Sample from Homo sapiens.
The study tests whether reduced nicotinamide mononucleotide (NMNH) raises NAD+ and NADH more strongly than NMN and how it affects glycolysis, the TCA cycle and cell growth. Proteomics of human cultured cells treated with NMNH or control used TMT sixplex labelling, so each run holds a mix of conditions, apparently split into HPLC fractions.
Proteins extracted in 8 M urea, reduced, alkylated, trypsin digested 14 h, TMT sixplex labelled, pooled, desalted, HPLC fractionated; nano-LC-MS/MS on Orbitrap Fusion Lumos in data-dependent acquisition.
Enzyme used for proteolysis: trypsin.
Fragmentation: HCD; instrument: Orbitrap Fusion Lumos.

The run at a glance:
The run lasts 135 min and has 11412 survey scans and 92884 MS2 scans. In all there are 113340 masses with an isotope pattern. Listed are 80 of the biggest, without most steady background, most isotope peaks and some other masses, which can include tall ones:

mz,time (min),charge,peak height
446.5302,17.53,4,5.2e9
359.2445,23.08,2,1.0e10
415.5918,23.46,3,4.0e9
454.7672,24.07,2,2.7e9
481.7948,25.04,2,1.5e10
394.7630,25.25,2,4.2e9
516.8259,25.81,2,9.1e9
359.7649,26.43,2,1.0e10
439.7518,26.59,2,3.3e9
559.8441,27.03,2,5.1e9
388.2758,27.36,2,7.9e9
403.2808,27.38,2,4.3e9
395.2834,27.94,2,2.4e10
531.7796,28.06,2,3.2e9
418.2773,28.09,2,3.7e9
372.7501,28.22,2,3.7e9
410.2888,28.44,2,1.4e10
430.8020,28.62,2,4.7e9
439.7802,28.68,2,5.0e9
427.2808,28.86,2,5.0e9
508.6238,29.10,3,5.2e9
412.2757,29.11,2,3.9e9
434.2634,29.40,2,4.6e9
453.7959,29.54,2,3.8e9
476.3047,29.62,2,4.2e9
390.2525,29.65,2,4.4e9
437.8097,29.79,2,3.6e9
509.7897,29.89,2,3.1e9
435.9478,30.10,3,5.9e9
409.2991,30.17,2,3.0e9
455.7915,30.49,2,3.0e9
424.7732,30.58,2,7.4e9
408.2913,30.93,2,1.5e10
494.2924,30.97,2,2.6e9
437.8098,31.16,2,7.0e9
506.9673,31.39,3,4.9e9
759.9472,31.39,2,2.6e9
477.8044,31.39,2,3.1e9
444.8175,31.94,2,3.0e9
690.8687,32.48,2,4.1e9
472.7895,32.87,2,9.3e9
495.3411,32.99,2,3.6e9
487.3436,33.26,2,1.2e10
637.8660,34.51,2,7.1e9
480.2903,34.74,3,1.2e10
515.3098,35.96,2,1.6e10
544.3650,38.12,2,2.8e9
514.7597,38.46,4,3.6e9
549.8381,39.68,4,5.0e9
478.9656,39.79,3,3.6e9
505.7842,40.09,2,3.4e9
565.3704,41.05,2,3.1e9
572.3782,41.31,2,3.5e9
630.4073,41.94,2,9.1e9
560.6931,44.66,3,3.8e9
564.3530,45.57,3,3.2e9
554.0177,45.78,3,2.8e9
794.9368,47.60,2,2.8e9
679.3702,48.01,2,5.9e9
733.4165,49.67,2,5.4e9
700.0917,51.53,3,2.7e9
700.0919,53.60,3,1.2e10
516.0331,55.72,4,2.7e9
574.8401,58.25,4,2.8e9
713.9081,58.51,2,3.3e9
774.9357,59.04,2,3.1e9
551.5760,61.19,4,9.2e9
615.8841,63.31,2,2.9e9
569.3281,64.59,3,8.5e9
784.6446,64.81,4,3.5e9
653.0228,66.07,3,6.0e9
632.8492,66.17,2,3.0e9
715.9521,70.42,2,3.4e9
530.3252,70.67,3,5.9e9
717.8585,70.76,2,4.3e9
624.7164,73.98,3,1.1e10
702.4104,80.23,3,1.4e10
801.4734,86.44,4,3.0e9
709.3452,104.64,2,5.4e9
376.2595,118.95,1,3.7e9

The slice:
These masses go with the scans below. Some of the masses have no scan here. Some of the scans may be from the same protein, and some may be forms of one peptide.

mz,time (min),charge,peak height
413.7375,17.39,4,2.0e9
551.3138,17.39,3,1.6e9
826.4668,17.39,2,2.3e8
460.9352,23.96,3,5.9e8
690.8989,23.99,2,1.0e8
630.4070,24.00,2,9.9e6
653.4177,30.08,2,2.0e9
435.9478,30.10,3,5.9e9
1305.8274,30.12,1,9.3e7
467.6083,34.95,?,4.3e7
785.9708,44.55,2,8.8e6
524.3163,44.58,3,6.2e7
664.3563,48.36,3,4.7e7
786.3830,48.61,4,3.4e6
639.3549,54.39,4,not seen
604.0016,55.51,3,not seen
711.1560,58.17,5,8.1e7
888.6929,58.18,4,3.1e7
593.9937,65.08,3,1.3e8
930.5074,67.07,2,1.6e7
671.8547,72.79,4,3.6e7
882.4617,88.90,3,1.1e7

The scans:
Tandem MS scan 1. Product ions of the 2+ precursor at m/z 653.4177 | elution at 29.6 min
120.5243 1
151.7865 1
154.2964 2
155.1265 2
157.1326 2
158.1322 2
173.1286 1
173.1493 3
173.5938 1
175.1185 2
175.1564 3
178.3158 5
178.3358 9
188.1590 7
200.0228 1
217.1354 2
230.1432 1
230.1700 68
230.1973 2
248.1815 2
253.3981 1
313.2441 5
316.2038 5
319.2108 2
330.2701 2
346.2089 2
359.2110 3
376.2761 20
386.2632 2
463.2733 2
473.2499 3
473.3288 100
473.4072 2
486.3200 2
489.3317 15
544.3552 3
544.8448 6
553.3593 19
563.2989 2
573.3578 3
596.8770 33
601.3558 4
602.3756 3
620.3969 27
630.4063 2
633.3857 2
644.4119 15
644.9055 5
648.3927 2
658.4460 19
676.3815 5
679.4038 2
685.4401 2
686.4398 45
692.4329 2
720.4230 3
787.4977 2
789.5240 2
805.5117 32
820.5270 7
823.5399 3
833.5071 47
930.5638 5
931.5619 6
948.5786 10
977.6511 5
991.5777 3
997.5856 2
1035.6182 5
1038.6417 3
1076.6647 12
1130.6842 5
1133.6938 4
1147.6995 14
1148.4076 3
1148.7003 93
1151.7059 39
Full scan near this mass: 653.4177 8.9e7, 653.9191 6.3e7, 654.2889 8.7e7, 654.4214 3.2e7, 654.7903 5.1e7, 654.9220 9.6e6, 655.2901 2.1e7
What it could be:
1) LSQK[+229.1629]FPK[+229.1629] [99%]
Protein: Albumin (ALB, P02769, Bos taurus), a common contaminant
Assignments:
376.28	y1
473.33	y2
620.40	y3
977.65	y4
489.33	y4^2+
553.36	y5^2+
596.88	y6^2+
686.44	b4
833.51	b5
930.56	b6
544.84	y5-NH3^2+
173.13	a2
658.45	a4
805.51	a5
644.41	prec-H2O^2+
644.91	prec-NH3^2+
486.32	internal QK[+229.1629]
573.36	internal SQK[+229.1629]
720.42	internal SQK[+229.1629]F
230.17	cleaved tag

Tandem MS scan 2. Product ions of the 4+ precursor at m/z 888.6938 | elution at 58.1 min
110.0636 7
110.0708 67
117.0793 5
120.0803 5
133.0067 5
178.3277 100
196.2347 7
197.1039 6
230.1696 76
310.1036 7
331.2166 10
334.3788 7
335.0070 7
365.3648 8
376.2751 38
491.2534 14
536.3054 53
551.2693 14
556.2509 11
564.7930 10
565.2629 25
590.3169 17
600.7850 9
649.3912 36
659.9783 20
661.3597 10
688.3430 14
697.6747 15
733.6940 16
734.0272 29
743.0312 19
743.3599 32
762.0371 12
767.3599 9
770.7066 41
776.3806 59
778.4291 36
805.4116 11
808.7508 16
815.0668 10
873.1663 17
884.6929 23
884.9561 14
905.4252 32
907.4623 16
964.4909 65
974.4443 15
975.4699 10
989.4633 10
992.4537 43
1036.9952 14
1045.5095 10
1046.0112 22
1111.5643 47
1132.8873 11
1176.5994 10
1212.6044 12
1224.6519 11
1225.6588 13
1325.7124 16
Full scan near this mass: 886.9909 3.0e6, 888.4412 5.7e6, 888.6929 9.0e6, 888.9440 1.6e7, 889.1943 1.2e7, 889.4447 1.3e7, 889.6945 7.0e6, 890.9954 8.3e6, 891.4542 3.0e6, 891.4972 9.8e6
What it could be:
1) [+229.1629]-TC[+57.0215]VADESHAGC[+57.0215]EK[+229.1629]SLHTLFGDELC[+57.0215]K[+229.1629] [99%]
Protein: Albumin (ALB, P02769, Bos taurus), a common contaminant
Assignments:
376.28	y1
536.31	y2
649.39	y3
778.43	y4
1176.60	y16^2+
964.49	y21^3+
331.22	b1
491.25	b2
590.32	b3
661.36	b4
776.38	b5
905.43	b6
992.45	b7
565.26	b8^2+
600.79	b9^2+
974.44	b7-H2O
556.25	b8-H2O^2+
110.07	imm H
120.08	imm F
230.17	cleaved tag

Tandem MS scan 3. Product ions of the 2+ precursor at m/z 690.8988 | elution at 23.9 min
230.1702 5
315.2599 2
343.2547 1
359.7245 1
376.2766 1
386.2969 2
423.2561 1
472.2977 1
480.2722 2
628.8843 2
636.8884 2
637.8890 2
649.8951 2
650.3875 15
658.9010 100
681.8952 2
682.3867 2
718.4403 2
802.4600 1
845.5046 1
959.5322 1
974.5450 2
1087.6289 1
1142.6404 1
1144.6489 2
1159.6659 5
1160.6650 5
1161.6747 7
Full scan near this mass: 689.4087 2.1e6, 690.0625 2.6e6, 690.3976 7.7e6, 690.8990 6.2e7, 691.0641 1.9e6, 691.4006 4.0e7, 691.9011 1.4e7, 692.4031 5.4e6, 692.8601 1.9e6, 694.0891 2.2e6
What it could be:
1) [+229.1629]-IETM[+15.9949]REK[+229.1629] [90%]
Protein: Albumin (ALB, P02769, Bos taurus), a common contaminant
Assignments:
376.28	y1
343.25	b1
472.30	b2
845.50	y5-CH4SO
974.55	y6-CH4SO
315.26	a1
658.90	prec-CH4SO^2+
681.90	prec-H2O^2+
682.39	prec-NH3^2+
230.17	cleaved tag

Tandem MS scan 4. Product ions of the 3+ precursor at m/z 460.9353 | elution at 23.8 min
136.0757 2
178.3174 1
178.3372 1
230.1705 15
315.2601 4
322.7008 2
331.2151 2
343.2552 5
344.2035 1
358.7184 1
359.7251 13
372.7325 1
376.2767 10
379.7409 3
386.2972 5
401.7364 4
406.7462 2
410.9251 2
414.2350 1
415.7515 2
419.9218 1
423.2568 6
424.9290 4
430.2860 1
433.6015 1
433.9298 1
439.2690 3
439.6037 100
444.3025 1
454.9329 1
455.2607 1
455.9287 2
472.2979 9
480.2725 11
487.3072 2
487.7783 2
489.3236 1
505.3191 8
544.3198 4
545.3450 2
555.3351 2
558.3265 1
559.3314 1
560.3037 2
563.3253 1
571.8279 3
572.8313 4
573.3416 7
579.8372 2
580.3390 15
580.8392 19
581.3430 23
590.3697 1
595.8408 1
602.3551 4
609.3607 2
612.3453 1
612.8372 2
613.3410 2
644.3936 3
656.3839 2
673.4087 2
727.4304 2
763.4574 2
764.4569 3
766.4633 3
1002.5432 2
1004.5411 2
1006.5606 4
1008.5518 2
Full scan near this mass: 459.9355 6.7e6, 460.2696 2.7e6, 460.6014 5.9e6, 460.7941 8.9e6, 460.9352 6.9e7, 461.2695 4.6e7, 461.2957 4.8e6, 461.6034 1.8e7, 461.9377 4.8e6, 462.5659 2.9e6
Same neutral mass as scan 3, at another charge and at about the same time. Recurring here: that scan's b1, b2 and y1.
What it could be:
1) [+229.1629]-IETM[+15.9949]REK[+229.1629] [99%]
Protein: Albumin (ALB, P02769, Bos taurus), a common contaminant
Assignments:
376.28	y1
505.32	y2
331.22	y3^2+
455.26	y5^2+
343.26	b1
472.30	b2
573.34	b3
487.31	y2-H2O
644.39	y3-NH3
322.70	y3-NH3^2+
423.26	y5-CH4SO^2+
555.34	b3-H2O
656.38	b4-CH4SO
315.26	a1
444.30	a2
439.60	prec-CH4SO^3+
454.93	prec-H2O^3+
230.17	cleaved tag

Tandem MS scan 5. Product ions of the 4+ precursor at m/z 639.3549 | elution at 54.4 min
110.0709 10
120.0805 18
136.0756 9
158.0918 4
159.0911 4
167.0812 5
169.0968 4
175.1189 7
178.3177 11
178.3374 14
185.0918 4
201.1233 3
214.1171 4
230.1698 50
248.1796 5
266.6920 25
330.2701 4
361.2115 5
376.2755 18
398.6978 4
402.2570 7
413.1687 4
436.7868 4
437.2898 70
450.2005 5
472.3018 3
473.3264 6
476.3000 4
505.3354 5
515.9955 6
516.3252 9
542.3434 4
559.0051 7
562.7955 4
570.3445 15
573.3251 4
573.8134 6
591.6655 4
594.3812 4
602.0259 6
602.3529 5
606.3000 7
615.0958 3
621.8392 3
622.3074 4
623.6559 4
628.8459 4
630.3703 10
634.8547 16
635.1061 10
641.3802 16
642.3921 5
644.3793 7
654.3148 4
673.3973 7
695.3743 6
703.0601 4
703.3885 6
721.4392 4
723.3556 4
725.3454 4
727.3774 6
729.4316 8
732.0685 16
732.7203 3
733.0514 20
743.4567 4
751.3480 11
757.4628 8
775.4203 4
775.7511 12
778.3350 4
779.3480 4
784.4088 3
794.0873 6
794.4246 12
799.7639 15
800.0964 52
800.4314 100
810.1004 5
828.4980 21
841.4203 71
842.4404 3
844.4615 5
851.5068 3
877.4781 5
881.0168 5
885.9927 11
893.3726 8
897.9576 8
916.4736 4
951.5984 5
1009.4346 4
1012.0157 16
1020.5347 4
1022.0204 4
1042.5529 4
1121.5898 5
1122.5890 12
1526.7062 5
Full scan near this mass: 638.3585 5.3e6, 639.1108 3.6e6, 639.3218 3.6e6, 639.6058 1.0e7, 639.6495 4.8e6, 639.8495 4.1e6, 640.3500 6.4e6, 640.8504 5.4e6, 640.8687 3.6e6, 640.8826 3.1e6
What it could be:
1) [+229.1629]-MSSSEEESK[+229.1629]IDLLDRK[+229.1629] [99%]
Protein: Tyrosine--tRNA ligase, cytoplasmic (YARS1, P54577)
Assignments:
376.28	y1
266.69	y2^2+
437.29	y5^2+
516.00	y9^3+
559.01	y10^3+
602.03	y11^3+
703.06	y14^3+
732.07	y15^3+
361.21	b1
622.31	b4
751.35	b5
1009.43	b7
841.42	b11^2+
897.96	b12^2+
1012.02	b14^2+
630.37	y3-NH3
743.46	y4-NH3
542.34	y7-H2O^2+
723.36	a5
634.85	prec-H2O^4+
230.17	cleaved tag
516.33	y9^3+ isotope
635.11	prec-H2O^4+ isotope
703.39	y14^3+ isotope

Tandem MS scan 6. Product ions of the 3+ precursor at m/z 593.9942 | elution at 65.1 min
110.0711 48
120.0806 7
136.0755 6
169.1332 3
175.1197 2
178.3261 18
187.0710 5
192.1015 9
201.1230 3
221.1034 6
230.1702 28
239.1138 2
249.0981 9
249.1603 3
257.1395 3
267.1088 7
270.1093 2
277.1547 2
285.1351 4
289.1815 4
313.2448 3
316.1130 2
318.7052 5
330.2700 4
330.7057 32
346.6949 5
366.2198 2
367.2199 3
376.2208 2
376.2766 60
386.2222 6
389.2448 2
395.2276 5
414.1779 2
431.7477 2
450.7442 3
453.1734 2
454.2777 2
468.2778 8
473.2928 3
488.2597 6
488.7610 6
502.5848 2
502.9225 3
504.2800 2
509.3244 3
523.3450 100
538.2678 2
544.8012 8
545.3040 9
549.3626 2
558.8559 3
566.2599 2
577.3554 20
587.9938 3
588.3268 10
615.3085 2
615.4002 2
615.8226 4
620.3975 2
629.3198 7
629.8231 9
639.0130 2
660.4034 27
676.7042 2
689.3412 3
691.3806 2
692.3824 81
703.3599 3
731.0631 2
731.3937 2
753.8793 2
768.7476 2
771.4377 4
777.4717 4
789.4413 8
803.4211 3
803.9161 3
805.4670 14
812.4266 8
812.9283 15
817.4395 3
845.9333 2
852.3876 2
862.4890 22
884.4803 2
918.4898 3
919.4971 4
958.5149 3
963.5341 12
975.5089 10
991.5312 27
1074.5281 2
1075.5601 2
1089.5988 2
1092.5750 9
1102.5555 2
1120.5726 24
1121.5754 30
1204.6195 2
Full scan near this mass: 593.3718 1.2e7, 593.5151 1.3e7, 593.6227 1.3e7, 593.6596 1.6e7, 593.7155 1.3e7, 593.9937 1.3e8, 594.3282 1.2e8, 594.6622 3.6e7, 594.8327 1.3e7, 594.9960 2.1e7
What it could be:
1) [+229.1629]-FK[+72.0211]DLGEEHFK[+229.1629] [75%]
Protein: Albumin (ALB, P02769, Bos taurus), a common contaminant, if the peptide is right
Assignments:
376.28	y1
523.35	y2
660.40	y3
330.71	y3^2+
789.44	y4
395.23	y4^2+
918.49	y5
975.51	y6
488.26	y6^2+
544.80	y7^2+
577.36	b2
289.18	b2^2+
692.38	b3
346.69	b3^2+
805.47	b4
862.49	b5
431.75	b5^2+
991.53	b6
1120.57	b7
629.32	b8^2+
771.44	y4-H2O
386.22	y4-H2O^2+
450.74	y5-H2O^2+
1102.56	b7-H2O
549.36	a2
777.47	a4
963.53	a6
1092.58	a7
587.99	prec-H2O^3+
187.07	internal GE
239.11	internal EH-CO
249.10	internal EH-H2O
257.14	internal HF-CO
267.11	internal EH
285.14	internal HF
316.11	internal GEE
414.18	internal EHF
453.17	internal GEEH
110.07	imm H
120.08	imm F
230.17	cleaved tag
488.76	y6^2+ isotope
545.30	y7^2+ isotope
629.82	b8^2+ isotope
919.50	y5 isotope
1121.58	b7 isotope

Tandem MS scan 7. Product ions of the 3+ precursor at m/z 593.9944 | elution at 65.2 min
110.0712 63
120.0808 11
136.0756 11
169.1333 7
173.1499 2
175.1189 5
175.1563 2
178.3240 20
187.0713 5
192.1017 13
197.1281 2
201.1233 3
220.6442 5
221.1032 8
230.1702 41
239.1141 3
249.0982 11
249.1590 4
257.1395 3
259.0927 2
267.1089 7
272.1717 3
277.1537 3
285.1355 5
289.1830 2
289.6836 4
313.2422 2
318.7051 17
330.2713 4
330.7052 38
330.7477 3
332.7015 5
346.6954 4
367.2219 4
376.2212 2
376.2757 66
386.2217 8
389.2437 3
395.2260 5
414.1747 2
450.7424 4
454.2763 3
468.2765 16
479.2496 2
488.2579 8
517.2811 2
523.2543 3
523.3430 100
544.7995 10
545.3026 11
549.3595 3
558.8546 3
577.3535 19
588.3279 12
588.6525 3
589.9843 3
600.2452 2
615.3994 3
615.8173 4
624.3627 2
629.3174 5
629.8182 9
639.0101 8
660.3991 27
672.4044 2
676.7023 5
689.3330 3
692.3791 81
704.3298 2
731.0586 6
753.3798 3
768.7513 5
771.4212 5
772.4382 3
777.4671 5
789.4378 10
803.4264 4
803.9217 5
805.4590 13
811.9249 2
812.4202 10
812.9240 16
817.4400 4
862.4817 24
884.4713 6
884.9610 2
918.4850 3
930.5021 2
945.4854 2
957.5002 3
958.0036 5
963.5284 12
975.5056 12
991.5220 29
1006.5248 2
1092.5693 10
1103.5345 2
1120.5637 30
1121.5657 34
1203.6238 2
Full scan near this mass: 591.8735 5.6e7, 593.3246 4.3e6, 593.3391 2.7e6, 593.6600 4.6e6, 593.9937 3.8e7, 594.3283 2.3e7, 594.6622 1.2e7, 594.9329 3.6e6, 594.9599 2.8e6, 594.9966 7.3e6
What it could be:
1) [+229.1629]-FK[+72.0211]DLGEEHFK[+229.1629] [75%]
Protein: Albumin (ALB, P02769, Bos taurus), a common contaminant, if the peptide is right
Assignments:
376.28	y1
523.34	y2
660.40	y3
330.71	y3^2+
789.44	y4
395.23	y4^2+
918.49	y5
975.51	y6
488.26	y6^2+
544.80	y7^2+
1203.62	y8
577.35	b2
289.18	b2^2+
692.38	b3
346.70	b3^2+
805.46	b4
862.48	b5
991.52	b6
1120.56	b7
629.32	b8^2+
771.42	y4-H2O
386.22	y4-H2O^2+
450.74	y5-H2O^2+
957.50	y6-H2O
479.25	y6-H2O^2+
1103.53	b7-NH3
549.36	a2
777.47	a4
963.53	a6
1092.57	a7
588.33	prec-NH3^3+
187.07	internal GE
239.11	internal EH-CO
249.10	internal EH-H2O
257.14	internal HF-CO
259.09	internal EE
267.11	internal EH
285.14	internal HF
414.17	internal EHF
110.07	imm H
120.08	imm F
230.17	cleaved tag
545.30	y7^2+ isotope
1121.57	b7 isotope

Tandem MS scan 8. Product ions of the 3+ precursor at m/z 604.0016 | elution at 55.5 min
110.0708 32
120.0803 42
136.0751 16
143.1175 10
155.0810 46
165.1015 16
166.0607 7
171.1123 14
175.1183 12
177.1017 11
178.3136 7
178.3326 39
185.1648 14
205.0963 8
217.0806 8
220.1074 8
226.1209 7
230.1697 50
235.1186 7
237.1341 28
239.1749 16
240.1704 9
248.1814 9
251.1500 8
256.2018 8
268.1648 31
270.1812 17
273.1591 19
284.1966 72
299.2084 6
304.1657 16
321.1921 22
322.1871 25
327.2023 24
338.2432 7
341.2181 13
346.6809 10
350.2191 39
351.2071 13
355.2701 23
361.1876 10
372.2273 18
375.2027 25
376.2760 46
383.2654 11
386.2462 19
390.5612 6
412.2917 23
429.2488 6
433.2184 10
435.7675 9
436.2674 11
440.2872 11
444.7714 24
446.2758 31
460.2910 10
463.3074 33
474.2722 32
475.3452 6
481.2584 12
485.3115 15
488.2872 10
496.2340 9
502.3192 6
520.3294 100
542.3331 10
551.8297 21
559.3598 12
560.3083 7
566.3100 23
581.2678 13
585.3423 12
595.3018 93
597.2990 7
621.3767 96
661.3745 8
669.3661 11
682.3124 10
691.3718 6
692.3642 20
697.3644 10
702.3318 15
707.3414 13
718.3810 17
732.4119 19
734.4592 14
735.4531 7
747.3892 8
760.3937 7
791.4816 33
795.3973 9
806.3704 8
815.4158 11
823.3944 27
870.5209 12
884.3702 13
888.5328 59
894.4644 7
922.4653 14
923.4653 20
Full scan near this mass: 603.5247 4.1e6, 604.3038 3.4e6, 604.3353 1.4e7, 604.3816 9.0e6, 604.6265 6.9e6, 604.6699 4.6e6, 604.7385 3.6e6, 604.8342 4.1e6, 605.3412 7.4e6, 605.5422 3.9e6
What it could be:
1) VHLMNPMVPGLTGSK[+229.1629] [99%]
Protein: Tyrosine--tRNA ligase, cytoplasmic (YARS1, P54577)
Assignments:
376.28	y1
463.31	y2
520.33	y3
621.38	y4
734.46	y5
791.48	y6
888.53	y7
444.77	y7^2+
237.13	b2
350.22	b3
481.26	b4
595.30	b5
346.68	b6^2+
823.39	b7
922.47	b8
502.32	y3-H2O
870.52	y7-H2O
435.77	y7-H2O^2+
806.37	b7-NH3
795.40	a7
894.46	a8
268.16	internal PGL
496.23	internal HLMN
110.07	imm H
230.17	cleaved tag

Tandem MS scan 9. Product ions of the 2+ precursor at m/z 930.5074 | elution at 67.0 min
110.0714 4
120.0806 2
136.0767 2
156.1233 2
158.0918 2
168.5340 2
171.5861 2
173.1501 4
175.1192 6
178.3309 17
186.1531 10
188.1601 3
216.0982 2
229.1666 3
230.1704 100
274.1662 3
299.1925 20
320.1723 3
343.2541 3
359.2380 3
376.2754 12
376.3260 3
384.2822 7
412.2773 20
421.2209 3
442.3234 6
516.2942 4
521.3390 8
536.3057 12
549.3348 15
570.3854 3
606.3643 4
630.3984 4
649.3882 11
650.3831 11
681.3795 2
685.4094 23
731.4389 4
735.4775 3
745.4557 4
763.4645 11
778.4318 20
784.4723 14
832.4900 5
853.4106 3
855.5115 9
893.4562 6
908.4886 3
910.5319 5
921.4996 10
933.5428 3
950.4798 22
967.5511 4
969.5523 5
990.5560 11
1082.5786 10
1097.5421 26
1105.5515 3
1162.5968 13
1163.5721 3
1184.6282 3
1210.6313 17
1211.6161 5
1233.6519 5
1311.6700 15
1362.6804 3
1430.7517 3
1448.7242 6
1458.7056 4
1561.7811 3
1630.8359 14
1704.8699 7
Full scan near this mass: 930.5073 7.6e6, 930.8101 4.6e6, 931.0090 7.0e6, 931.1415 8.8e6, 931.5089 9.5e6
Relative to scan 2, the neutral mass is about 1691.75 Da lighter. The peaks in common include that scan's y1, y2, y3 and y4.
What it could be:
1) [+229.1629]-S[-18.0106]LHTLFGDELC[+57.0215]K[+229.1629] [90%]
Protein: Albumin (ALB, P02769, Bos taurus), a common contaminant
Assignments:
376.28	y1
536.31	y2
649.39	y3
778.43	y4
893.46	y5
950.48	y6
1097.54	y7
1210.63	y8
1311.67	y9
1448.72	y10
299.19	b1
412.28	b2
549.33	b3
650.38	b4
763.46	b5
910.53	b6
967.55	b7
1082.58	b8
1211.62	b9
745.46	b5-H2O
384.28	a2
521.34	a3
921.50	prec-H2O^2+
110.07	imm H
120.08	imm F
230.17	cleaved tag

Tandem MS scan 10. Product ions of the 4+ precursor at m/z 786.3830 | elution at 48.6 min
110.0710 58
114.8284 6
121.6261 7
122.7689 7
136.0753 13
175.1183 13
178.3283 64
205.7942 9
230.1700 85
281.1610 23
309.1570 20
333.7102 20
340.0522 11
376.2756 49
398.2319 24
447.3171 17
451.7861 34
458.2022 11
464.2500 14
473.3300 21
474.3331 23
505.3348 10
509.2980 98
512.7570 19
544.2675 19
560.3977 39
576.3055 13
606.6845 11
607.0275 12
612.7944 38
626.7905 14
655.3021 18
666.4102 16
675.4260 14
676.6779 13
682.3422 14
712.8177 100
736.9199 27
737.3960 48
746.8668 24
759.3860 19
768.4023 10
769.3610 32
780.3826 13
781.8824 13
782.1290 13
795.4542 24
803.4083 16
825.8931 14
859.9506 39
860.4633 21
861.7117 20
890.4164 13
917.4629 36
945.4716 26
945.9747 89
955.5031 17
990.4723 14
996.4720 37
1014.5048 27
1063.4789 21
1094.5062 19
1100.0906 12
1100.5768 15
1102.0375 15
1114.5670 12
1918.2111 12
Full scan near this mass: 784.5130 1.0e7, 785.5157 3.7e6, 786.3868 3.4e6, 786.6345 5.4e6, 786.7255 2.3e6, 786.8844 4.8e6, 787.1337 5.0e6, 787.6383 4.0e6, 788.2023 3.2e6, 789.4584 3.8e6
What it could be:
1) [+229.1629]-VHK[+72.0211]EC[+57.0215]C[+57.0215]HGDLLEC[+57.0215]ADDRADLAK[+229.1629] [70%]
Protein: Albumin (ALB, P02769, Bos taurus), a common contaminant, if the peptide is right
Assignments:
376.28	y1
447.32	y2
560.40	y3
675.43	y4
451.79	y6^2+
509.30	y7^2+
682.34	y10^2+
746.87	y11^2+
803.41	y12^2+
859.95	y13^2+
917.46	y14^2+
945.97	y15^2+
1014.50	y16^2+
676.68	y16^3+
1094.51	y17^2+
666.41	b3
333.71	b3^2+
795.45	b4
398.23	b4^2+
626.79	b7^2+
655.30	b8^2+
712.82	b9^2+
769.36	b10^2+
825.89	b11^2+
890.42	b12^2+
1063.48	b15^2+
861.71	b19^3+
781.88	prec-H2O^4+
782.13	prec-NH3^4+
458.20	internal ADDR
110.07	imm H
230.17	cleaved tag

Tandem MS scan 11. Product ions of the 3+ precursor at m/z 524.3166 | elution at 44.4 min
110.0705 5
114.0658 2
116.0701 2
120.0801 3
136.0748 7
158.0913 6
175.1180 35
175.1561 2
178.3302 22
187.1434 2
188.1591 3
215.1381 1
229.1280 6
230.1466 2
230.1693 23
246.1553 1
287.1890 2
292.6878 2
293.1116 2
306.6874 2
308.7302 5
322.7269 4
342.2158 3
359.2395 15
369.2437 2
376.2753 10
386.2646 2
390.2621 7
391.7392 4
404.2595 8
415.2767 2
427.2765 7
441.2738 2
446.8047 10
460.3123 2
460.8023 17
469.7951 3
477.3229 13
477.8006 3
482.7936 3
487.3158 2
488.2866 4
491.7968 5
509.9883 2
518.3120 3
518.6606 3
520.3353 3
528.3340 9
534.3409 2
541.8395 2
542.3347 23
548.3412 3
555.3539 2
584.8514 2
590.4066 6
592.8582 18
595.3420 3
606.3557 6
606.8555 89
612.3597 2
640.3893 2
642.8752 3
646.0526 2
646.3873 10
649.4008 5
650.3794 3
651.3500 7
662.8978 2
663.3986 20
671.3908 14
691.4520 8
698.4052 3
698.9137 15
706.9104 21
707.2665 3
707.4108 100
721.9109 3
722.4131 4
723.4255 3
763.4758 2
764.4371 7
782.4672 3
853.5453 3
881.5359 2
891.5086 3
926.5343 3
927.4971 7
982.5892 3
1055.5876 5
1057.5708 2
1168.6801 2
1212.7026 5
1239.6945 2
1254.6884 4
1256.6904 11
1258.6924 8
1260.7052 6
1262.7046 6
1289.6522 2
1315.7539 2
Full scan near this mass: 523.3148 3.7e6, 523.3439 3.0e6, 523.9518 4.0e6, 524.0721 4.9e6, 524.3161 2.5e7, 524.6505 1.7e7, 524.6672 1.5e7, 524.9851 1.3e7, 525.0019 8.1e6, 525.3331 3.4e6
What it could be:
1) [+229.1629]-GK[+229.1629]YLYEIAR [99%]
Protein: Albumin (ALB, P02769, Bos taurus), a common contaminant
Assignments:
175.12	y1
246.16	y2
359.24	y3
488.29	y4
651.35	y5
764.44	y6
927.50	y7
642.88	y8^2+
287.19	b1
322.73	b2^2+
404.26	b3^2+
460.80	b4^2+
542.33	b5^2+
1212.70	b6
606.86	b6^2+
663.40	b7^2+
698.91	b8^2+
158.09	y1-NH3
229.13	y2-NH3
342.22	y3-NH3
518.31	prec-H2O^3+
136.07	imm Y
230.17	cleaved tag

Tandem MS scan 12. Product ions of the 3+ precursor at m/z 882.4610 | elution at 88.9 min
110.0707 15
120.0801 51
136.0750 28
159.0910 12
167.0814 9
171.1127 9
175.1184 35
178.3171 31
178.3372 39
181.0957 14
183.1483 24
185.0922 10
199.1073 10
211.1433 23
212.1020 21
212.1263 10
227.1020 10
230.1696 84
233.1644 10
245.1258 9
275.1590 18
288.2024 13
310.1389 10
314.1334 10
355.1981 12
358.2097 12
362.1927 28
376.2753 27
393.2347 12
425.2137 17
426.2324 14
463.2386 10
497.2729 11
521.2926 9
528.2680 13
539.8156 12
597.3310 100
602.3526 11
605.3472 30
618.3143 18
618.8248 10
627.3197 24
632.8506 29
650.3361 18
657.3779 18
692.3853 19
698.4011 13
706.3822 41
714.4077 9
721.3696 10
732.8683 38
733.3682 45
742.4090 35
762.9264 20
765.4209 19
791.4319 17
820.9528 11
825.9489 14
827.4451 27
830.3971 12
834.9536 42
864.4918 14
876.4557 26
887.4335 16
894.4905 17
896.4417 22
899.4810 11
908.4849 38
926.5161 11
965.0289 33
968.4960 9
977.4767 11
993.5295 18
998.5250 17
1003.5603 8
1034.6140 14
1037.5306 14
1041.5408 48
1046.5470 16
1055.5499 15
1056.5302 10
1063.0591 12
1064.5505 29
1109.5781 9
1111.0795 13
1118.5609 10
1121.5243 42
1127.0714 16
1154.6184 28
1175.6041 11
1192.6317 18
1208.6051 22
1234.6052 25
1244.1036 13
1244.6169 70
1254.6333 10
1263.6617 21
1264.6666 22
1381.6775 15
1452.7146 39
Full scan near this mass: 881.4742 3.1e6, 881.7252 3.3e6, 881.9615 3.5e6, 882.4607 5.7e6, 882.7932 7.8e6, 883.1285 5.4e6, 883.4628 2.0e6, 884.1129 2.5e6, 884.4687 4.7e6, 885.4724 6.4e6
What it could be:
1) [+229.1629]-YQEAK[+229.1629]DAFLGSFLYEYSR [99%]
Protein: Albumin (ALB, P02769, Bos taurus), a common contaminant
Assignments:
175.12	y1
425.21	y3
830.40	y6
977.48	y7
1121.52	y9
1234.61	y10
1381.68	y11
1452.71	y12
998.53	y15^2+
1127.07	y17^2+
393.23	b1
521.29	b2
650.34	b3
721.37	b4
539.82	b5^2+
597.33	b6^2+
632.85	b7^2+
706.38	b8^2+
762.93	b9^2+
791.43	b10^2+
834.95	b11^2+
908.48	b12^2+
965.03	b13^2+
1046.55	b14^2+
1111.08	b15^2+
245.13	y2-NH3
1118.56	y17-NH3^2+
825.95	b11-H2O^2+
899.48	b12-H2O^2+
876.46	prec-H2O^3+
120.08	imm F
136.08	imm Y
230.17	cleaved tag

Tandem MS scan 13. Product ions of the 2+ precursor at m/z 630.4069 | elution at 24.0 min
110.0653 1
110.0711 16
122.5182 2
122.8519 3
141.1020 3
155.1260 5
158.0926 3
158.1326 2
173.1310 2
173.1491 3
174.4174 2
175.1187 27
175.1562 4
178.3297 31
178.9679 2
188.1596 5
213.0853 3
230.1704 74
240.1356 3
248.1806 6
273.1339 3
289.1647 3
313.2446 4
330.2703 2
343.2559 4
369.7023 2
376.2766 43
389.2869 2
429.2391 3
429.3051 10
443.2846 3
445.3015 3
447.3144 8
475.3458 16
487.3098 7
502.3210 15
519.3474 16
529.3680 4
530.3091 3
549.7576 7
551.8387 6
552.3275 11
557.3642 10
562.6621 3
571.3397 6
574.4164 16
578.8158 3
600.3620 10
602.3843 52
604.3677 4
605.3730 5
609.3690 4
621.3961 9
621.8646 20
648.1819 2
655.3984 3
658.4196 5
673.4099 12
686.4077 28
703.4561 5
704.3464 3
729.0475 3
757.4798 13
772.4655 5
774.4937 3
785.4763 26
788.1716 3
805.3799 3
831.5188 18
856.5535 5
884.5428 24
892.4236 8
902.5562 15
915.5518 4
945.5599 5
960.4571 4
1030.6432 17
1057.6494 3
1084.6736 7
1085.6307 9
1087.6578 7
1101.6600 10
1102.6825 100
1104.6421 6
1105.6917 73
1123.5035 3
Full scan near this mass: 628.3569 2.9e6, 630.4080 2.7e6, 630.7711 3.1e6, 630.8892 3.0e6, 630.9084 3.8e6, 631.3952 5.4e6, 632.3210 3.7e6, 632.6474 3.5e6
What it could be:
1) [+229.1629]-KAGAEVVK[+229.1629] [55%]
2) K[+229.1629]AGAEVVK[+229.1629] [40%]
Too few site-determining ions to place the modification firmly.
Protein: Tyrosine--tRNA ligase, cytoplasmic (YARS1, P54577)
Assignments for the leading candidate:
376.28	y1
475.35	y2
574.42	y3
703.46	y4
774.49	y5
831.52	y6
902.56	y7
429.31	b2
557.36	b4
686.41	b5
785.48	b6
884.54	b7
330.27	a1
529.37	a4
757.48	a6
856.55	a7
230.17	cleaved tag

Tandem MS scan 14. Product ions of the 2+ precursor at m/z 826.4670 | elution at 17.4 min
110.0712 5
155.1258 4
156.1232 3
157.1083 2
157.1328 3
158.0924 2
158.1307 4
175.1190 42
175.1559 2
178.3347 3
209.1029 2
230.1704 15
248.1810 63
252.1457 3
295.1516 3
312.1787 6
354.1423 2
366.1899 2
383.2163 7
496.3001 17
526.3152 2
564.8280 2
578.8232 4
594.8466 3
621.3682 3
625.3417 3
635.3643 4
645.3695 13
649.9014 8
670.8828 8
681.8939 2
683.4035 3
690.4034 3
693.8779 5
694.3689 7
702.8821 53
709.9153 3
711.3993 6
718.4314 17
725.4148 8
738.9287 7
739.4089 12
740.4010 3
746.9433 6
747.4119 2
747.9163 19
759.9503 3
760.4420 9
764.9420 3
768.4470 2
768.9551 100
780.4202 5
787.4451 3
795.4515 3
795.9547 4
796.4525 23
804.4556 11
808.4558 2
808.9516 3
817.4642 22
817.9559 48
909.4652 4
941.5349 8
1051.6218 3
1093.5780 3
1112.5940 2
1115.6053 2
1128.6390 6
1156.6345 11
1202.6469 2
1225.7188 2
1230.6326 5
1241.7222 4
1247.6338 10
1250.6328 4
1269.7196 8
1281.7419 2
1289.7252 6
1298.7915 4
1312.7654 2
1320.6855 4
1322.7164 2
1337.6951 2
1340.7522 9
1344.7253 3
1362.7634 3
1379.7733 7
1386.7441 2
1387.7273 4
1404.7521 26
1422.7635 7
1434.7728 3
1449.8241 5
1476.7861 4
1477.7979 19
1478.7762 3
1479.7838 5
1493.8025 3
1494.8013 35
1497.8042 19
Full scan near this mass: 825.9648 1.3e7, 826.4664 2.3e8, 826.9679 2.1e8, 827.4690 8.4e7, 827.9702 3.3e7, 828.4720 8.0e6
What it could be:
1) [+229.1629]-DTHK[+229.1629]SEIAHR [99%]
Protein: Albumin (ALB, P02769, Bos taurus), a common contaminant
Assignments:
175.12	y1
312.18	y2
383.22	y3
496.30	y4
625.34	y5
1156.63	b6
578.82	b6^2+
1269.72	b7
635.36	b7^2+
1340.75	b8
670.88	b8^2+
739.41	b9^2+
157.11	y1-H2O
158.09	y1-NH3
295.15	y2-NH3
366.19	y3-NH3
694.37	y6-H2O
1051.62	y7-H2O
526.32	y7-H2O^2+
594.85	y8-H2O^2+
1289.73	y9-H2O
645.37	y9-H2O^2+
1128.64	a6
1241.72	a7
1312.77	a8
817.46	prec-H2O^2+
817.96	prec-NH3^2+
683.40	internal THK[+229.1629]S
711.40	internal HK[+229.1629]SE
110.07	imm H
230.17	cleaved tag

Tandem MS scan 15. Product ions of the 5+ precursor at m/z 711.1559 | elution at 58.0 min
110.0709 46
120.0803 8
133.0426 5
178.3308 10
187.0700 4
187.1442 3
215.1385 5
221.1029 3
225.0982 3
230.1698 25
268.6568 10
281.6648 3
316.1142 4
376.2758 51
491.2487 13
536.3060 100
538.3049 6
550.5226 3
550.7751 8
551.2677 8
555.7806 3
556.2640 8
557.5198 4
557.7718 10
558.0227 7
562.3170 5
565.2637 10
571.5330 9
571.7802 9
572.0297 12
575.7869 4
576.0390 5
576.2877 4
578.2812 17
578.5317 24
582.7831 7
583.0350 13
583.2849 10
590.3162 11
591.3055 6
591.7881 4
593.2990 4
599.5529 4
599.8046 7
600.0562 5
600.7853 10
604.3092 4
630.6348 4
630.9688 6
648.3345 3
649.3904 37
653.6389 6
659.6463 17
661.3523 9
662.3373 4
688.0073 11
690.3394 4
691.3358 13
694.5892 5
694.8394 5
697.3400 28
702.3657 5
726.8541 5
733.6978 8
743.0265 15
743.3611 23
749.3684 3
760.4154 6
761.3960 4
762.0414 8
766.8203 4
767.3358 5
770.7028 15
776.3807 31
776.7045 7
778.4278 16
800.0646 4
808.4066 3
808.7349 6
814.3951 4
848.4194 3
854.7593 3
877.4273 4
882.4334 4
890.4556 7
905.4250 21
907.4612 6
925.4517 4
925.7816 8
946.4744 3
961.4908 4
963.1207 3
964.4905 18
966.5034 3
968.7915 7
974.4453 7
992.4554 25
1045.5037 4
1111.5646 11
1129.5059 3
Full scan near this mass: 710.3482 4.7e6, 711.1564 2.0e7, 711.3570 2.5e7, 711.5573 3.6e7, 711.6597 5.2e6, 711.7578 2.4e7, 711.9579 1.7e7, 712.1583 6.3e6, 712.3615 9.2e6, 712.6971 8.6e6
The same neutral mass as scan 2, in a different charge state and at about the same time. The peaks in common include scan 2's b6, b7, b8^2+, b9^2+, y1, y2, y3 and y4.
What it could be:
1) [+229.1629]-TC[+57.0215]VADESHAGC[+57.0215]EK[+229.1629]SLHTLFGDELC[+57.0215]K[+229.1629] [99%]
Protein: Albumin (ALB, P02769, Bos taurus), a common contaminant
Assignments:
376.28	y1
536.31	y2
268.66	y2^2+
649.39	y3
778.43	y4
593.30	y22^5+
491.25	b2
590.32	b3
661.35	b4
776.38	b5
905.43	b6
992.46	b7
1129.51	b8
565.26	b8^2+
600.79	b9^2+
925.45	b21^3+
760.42	y4-H2O
974.45	b7-H2O
562.32	a3
877.43	a6
187.07	internal AD
187.14	internal TL-CO
215.14	internal TL
225.10	internal SH
316.11	internal ADE
110.07	imm H
120.08	imm F
133.04	imm C(cam)
230.17	cleaved tag
925.78	b21^3+ isotope

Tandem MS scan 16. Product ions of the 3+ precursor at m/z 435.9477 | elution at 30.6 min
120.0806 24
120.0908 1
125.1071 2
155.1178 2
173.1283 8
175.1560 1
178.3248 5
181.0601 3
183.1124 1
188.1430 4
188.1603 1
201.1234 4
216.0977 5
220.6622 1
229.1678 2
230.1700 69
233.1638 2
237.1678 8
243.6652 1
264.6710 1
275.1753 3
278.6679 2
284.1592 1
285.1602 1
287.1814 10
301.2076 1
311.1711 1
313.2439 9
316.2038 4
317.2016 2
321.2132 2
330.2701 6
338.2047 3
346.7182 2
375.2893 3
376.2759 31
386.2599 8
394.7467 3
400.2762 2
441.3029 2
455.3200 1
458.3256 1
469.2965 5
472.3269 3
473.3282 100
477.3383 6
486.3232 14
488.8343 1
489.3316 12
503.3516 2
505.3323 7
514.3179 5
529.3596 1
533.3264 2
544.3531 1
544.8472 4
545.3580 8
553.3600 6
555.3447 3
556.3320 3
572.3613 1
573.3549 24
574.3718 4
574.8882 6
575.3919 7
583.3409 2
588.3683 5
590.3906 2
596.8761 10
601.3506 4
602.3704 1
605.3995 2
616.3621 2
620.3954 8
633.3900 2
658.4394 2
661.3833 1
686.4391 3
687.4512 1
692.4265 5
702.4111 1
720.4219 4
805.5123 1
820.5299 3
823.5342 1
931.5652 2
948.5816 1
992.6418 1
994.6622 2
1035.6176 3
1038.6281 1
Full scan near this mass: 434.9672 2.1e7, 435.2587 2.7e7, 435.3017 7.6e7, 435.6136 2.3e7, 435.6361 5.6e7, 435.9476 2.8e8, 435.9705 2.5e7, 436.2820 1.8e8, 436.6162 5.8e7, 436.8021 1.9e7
Same neutral mass as scan 1, in a different charge state. Shared peaks include that scan's b4, y1, y2, y3, y4^2+, y5^2+ and y6^2+.
What it could be:
1) LSQK[+229.1629]FPK[+229.1629] [99%]
Protein: Albumin (ALB, P02769, Bos taurus), a common contaminant
Assignments:
376.28	y1
473.33	y2
237.17	y2^2+
620.40	y3
489.33	y4^2+
553.36	y5^2+
596.88	y6^2+
201.12	b2
686.44	b4
455.32	y2-H2O
544.85	y5-NH3^2+
588.37	y6-NH3^2+
183.11	b2-H2O
311.17	b3-H2O
173.13	a2
216.10	internal SQ
458.33	internal QK[+229.1629]-CO
477.34	internal K[+229.1629]F-CO
486.32	internal QK[+229.1629]
505.33	internal K[+229.1629]F
555.34	internal SQK[+229.1629]-H2O
573.35	internal SQK[+229.1629]
633.39	internal QK[+229.1629]F
720.42	internal SQK[+229.1629]F
120.08	imm F
230.17	cleaved tag

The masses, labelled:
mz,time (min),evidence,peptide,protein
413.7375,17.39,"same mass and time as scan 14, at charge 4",[+229.1629]-DTHK[+229.1629]SEIAHR,"ALB of Bos taurus, a contaminant"
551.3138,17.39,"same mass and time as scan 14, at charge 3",[+229.1629]-DTHK[+229.1629]SEIAHR,"ALB of Bos taurus, a contaminant"
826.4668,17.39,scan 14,[+229.1629]-DTHK[+229.1629]SEIAHR,"ALB of Bos taurus, a contaminant"
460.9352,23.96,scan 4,[+229.1629]-IETM[+15.9949]REK[+229.1629],"ALB of Bos taurus, a contaminant"
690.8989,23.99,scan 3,[+229.1629]-IETM[+15.9949]REK[+229.1629],"ALB of Bos taurus, a contaminant"
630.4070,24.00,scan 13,[+229.1629]-KAGAEVVK[+229.1629] (site uncertain),YARS1
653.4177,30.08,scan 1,LSQK[+229.1629]FPK[+229.1629],"ALB of Bos taurus, a contaminant"
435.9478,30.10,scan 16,LSQK[+229.1629]FPK[+229.1629],"ALB of Bos taurus, a contaminant"
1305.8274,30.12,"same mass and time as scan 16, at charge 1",LSQK[+229.1629]FPK[+229.1629],"ALB of Bos taurus, a contaminant"
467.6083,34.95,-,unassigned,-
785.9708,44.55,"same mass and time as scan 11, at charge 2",[+229.1629]-GK[+229.1629]YLYEIAR,"ALB of Bos taurus, a contaminant"
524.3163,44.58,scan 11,[+229.1629]-GK[+229.1629]YLYEIAR,"ALB of Bos taurus, a contaminant"
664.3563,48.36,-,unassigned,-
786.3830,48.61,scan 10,[+229.1629]-VHK[+72.0211]EC[+57.0215]C[+57.0215]HGDLLEC[+57.0215]ADDRADLAK[+229.1629] (uncertain),"ALB of Bos taurus, a contaminant, if the peptide is right"
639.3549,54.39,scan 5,[+229.1629]-MSSSEEESK[+229.1629]IDLLDRK[+229.1629],YARS1
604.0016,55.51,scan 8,VHLMNPMVPGLTGSK[+229.1629],YARS1
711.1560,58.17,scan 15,[+229.1629]-TC[+57.0215]VADESHAGC[+57.0215]EK[+229.1629]SLHTLFGDELC[+57.0215]K[+229.1629],"ALB of Bos taurus, a contaminant"
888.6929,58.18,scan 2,[+229.1629]-TC[+57.0215]VADESHAGC[+57.0215]EK[+229.1629]SLHTLFGDELC[+57.0215]K[+229.1629],"ALB of Bos taurus, a contaminant"
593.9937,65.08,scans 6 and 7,[+229.1629]-FK[+72.0211]DLGEEHFK[+229.1629] (uncertain),"ALB of Bos taurus, a contaminant, if the peptide is right"
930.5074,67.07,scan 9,[+229.1629]-S[-18.0106]LHTLFGDELC[+57.0215]K[+229.1629],"ALB of Bos taurus, a contaminant"
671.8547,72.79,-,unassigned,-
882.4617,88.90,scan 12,[+229.1629]-YQEAK[+229.1629]DAFLGSFLYEYSR,"ALB of Bos taurus, a contaminant"

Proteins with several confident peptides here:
- Scans 1, 2, 3, 4, 9, 11, 12, 14, 15 and 16: 7 peptides of Albumin (ALB, P02769, Bos taurus), a common contaminant. These scans cover residues 25-34, 76-100, 159-167, 205-211, 242-248 and 342-359 of its 607 residues. Scans 6, 7 and 10 may belong here too.
- Scans 5, 8 and 13: 3 peptides of Tyrosine--tRNA ligase, cytoplasmic (YARS1, P54577). These scans cover residues 147-154 and 208-238 of its 528 residues.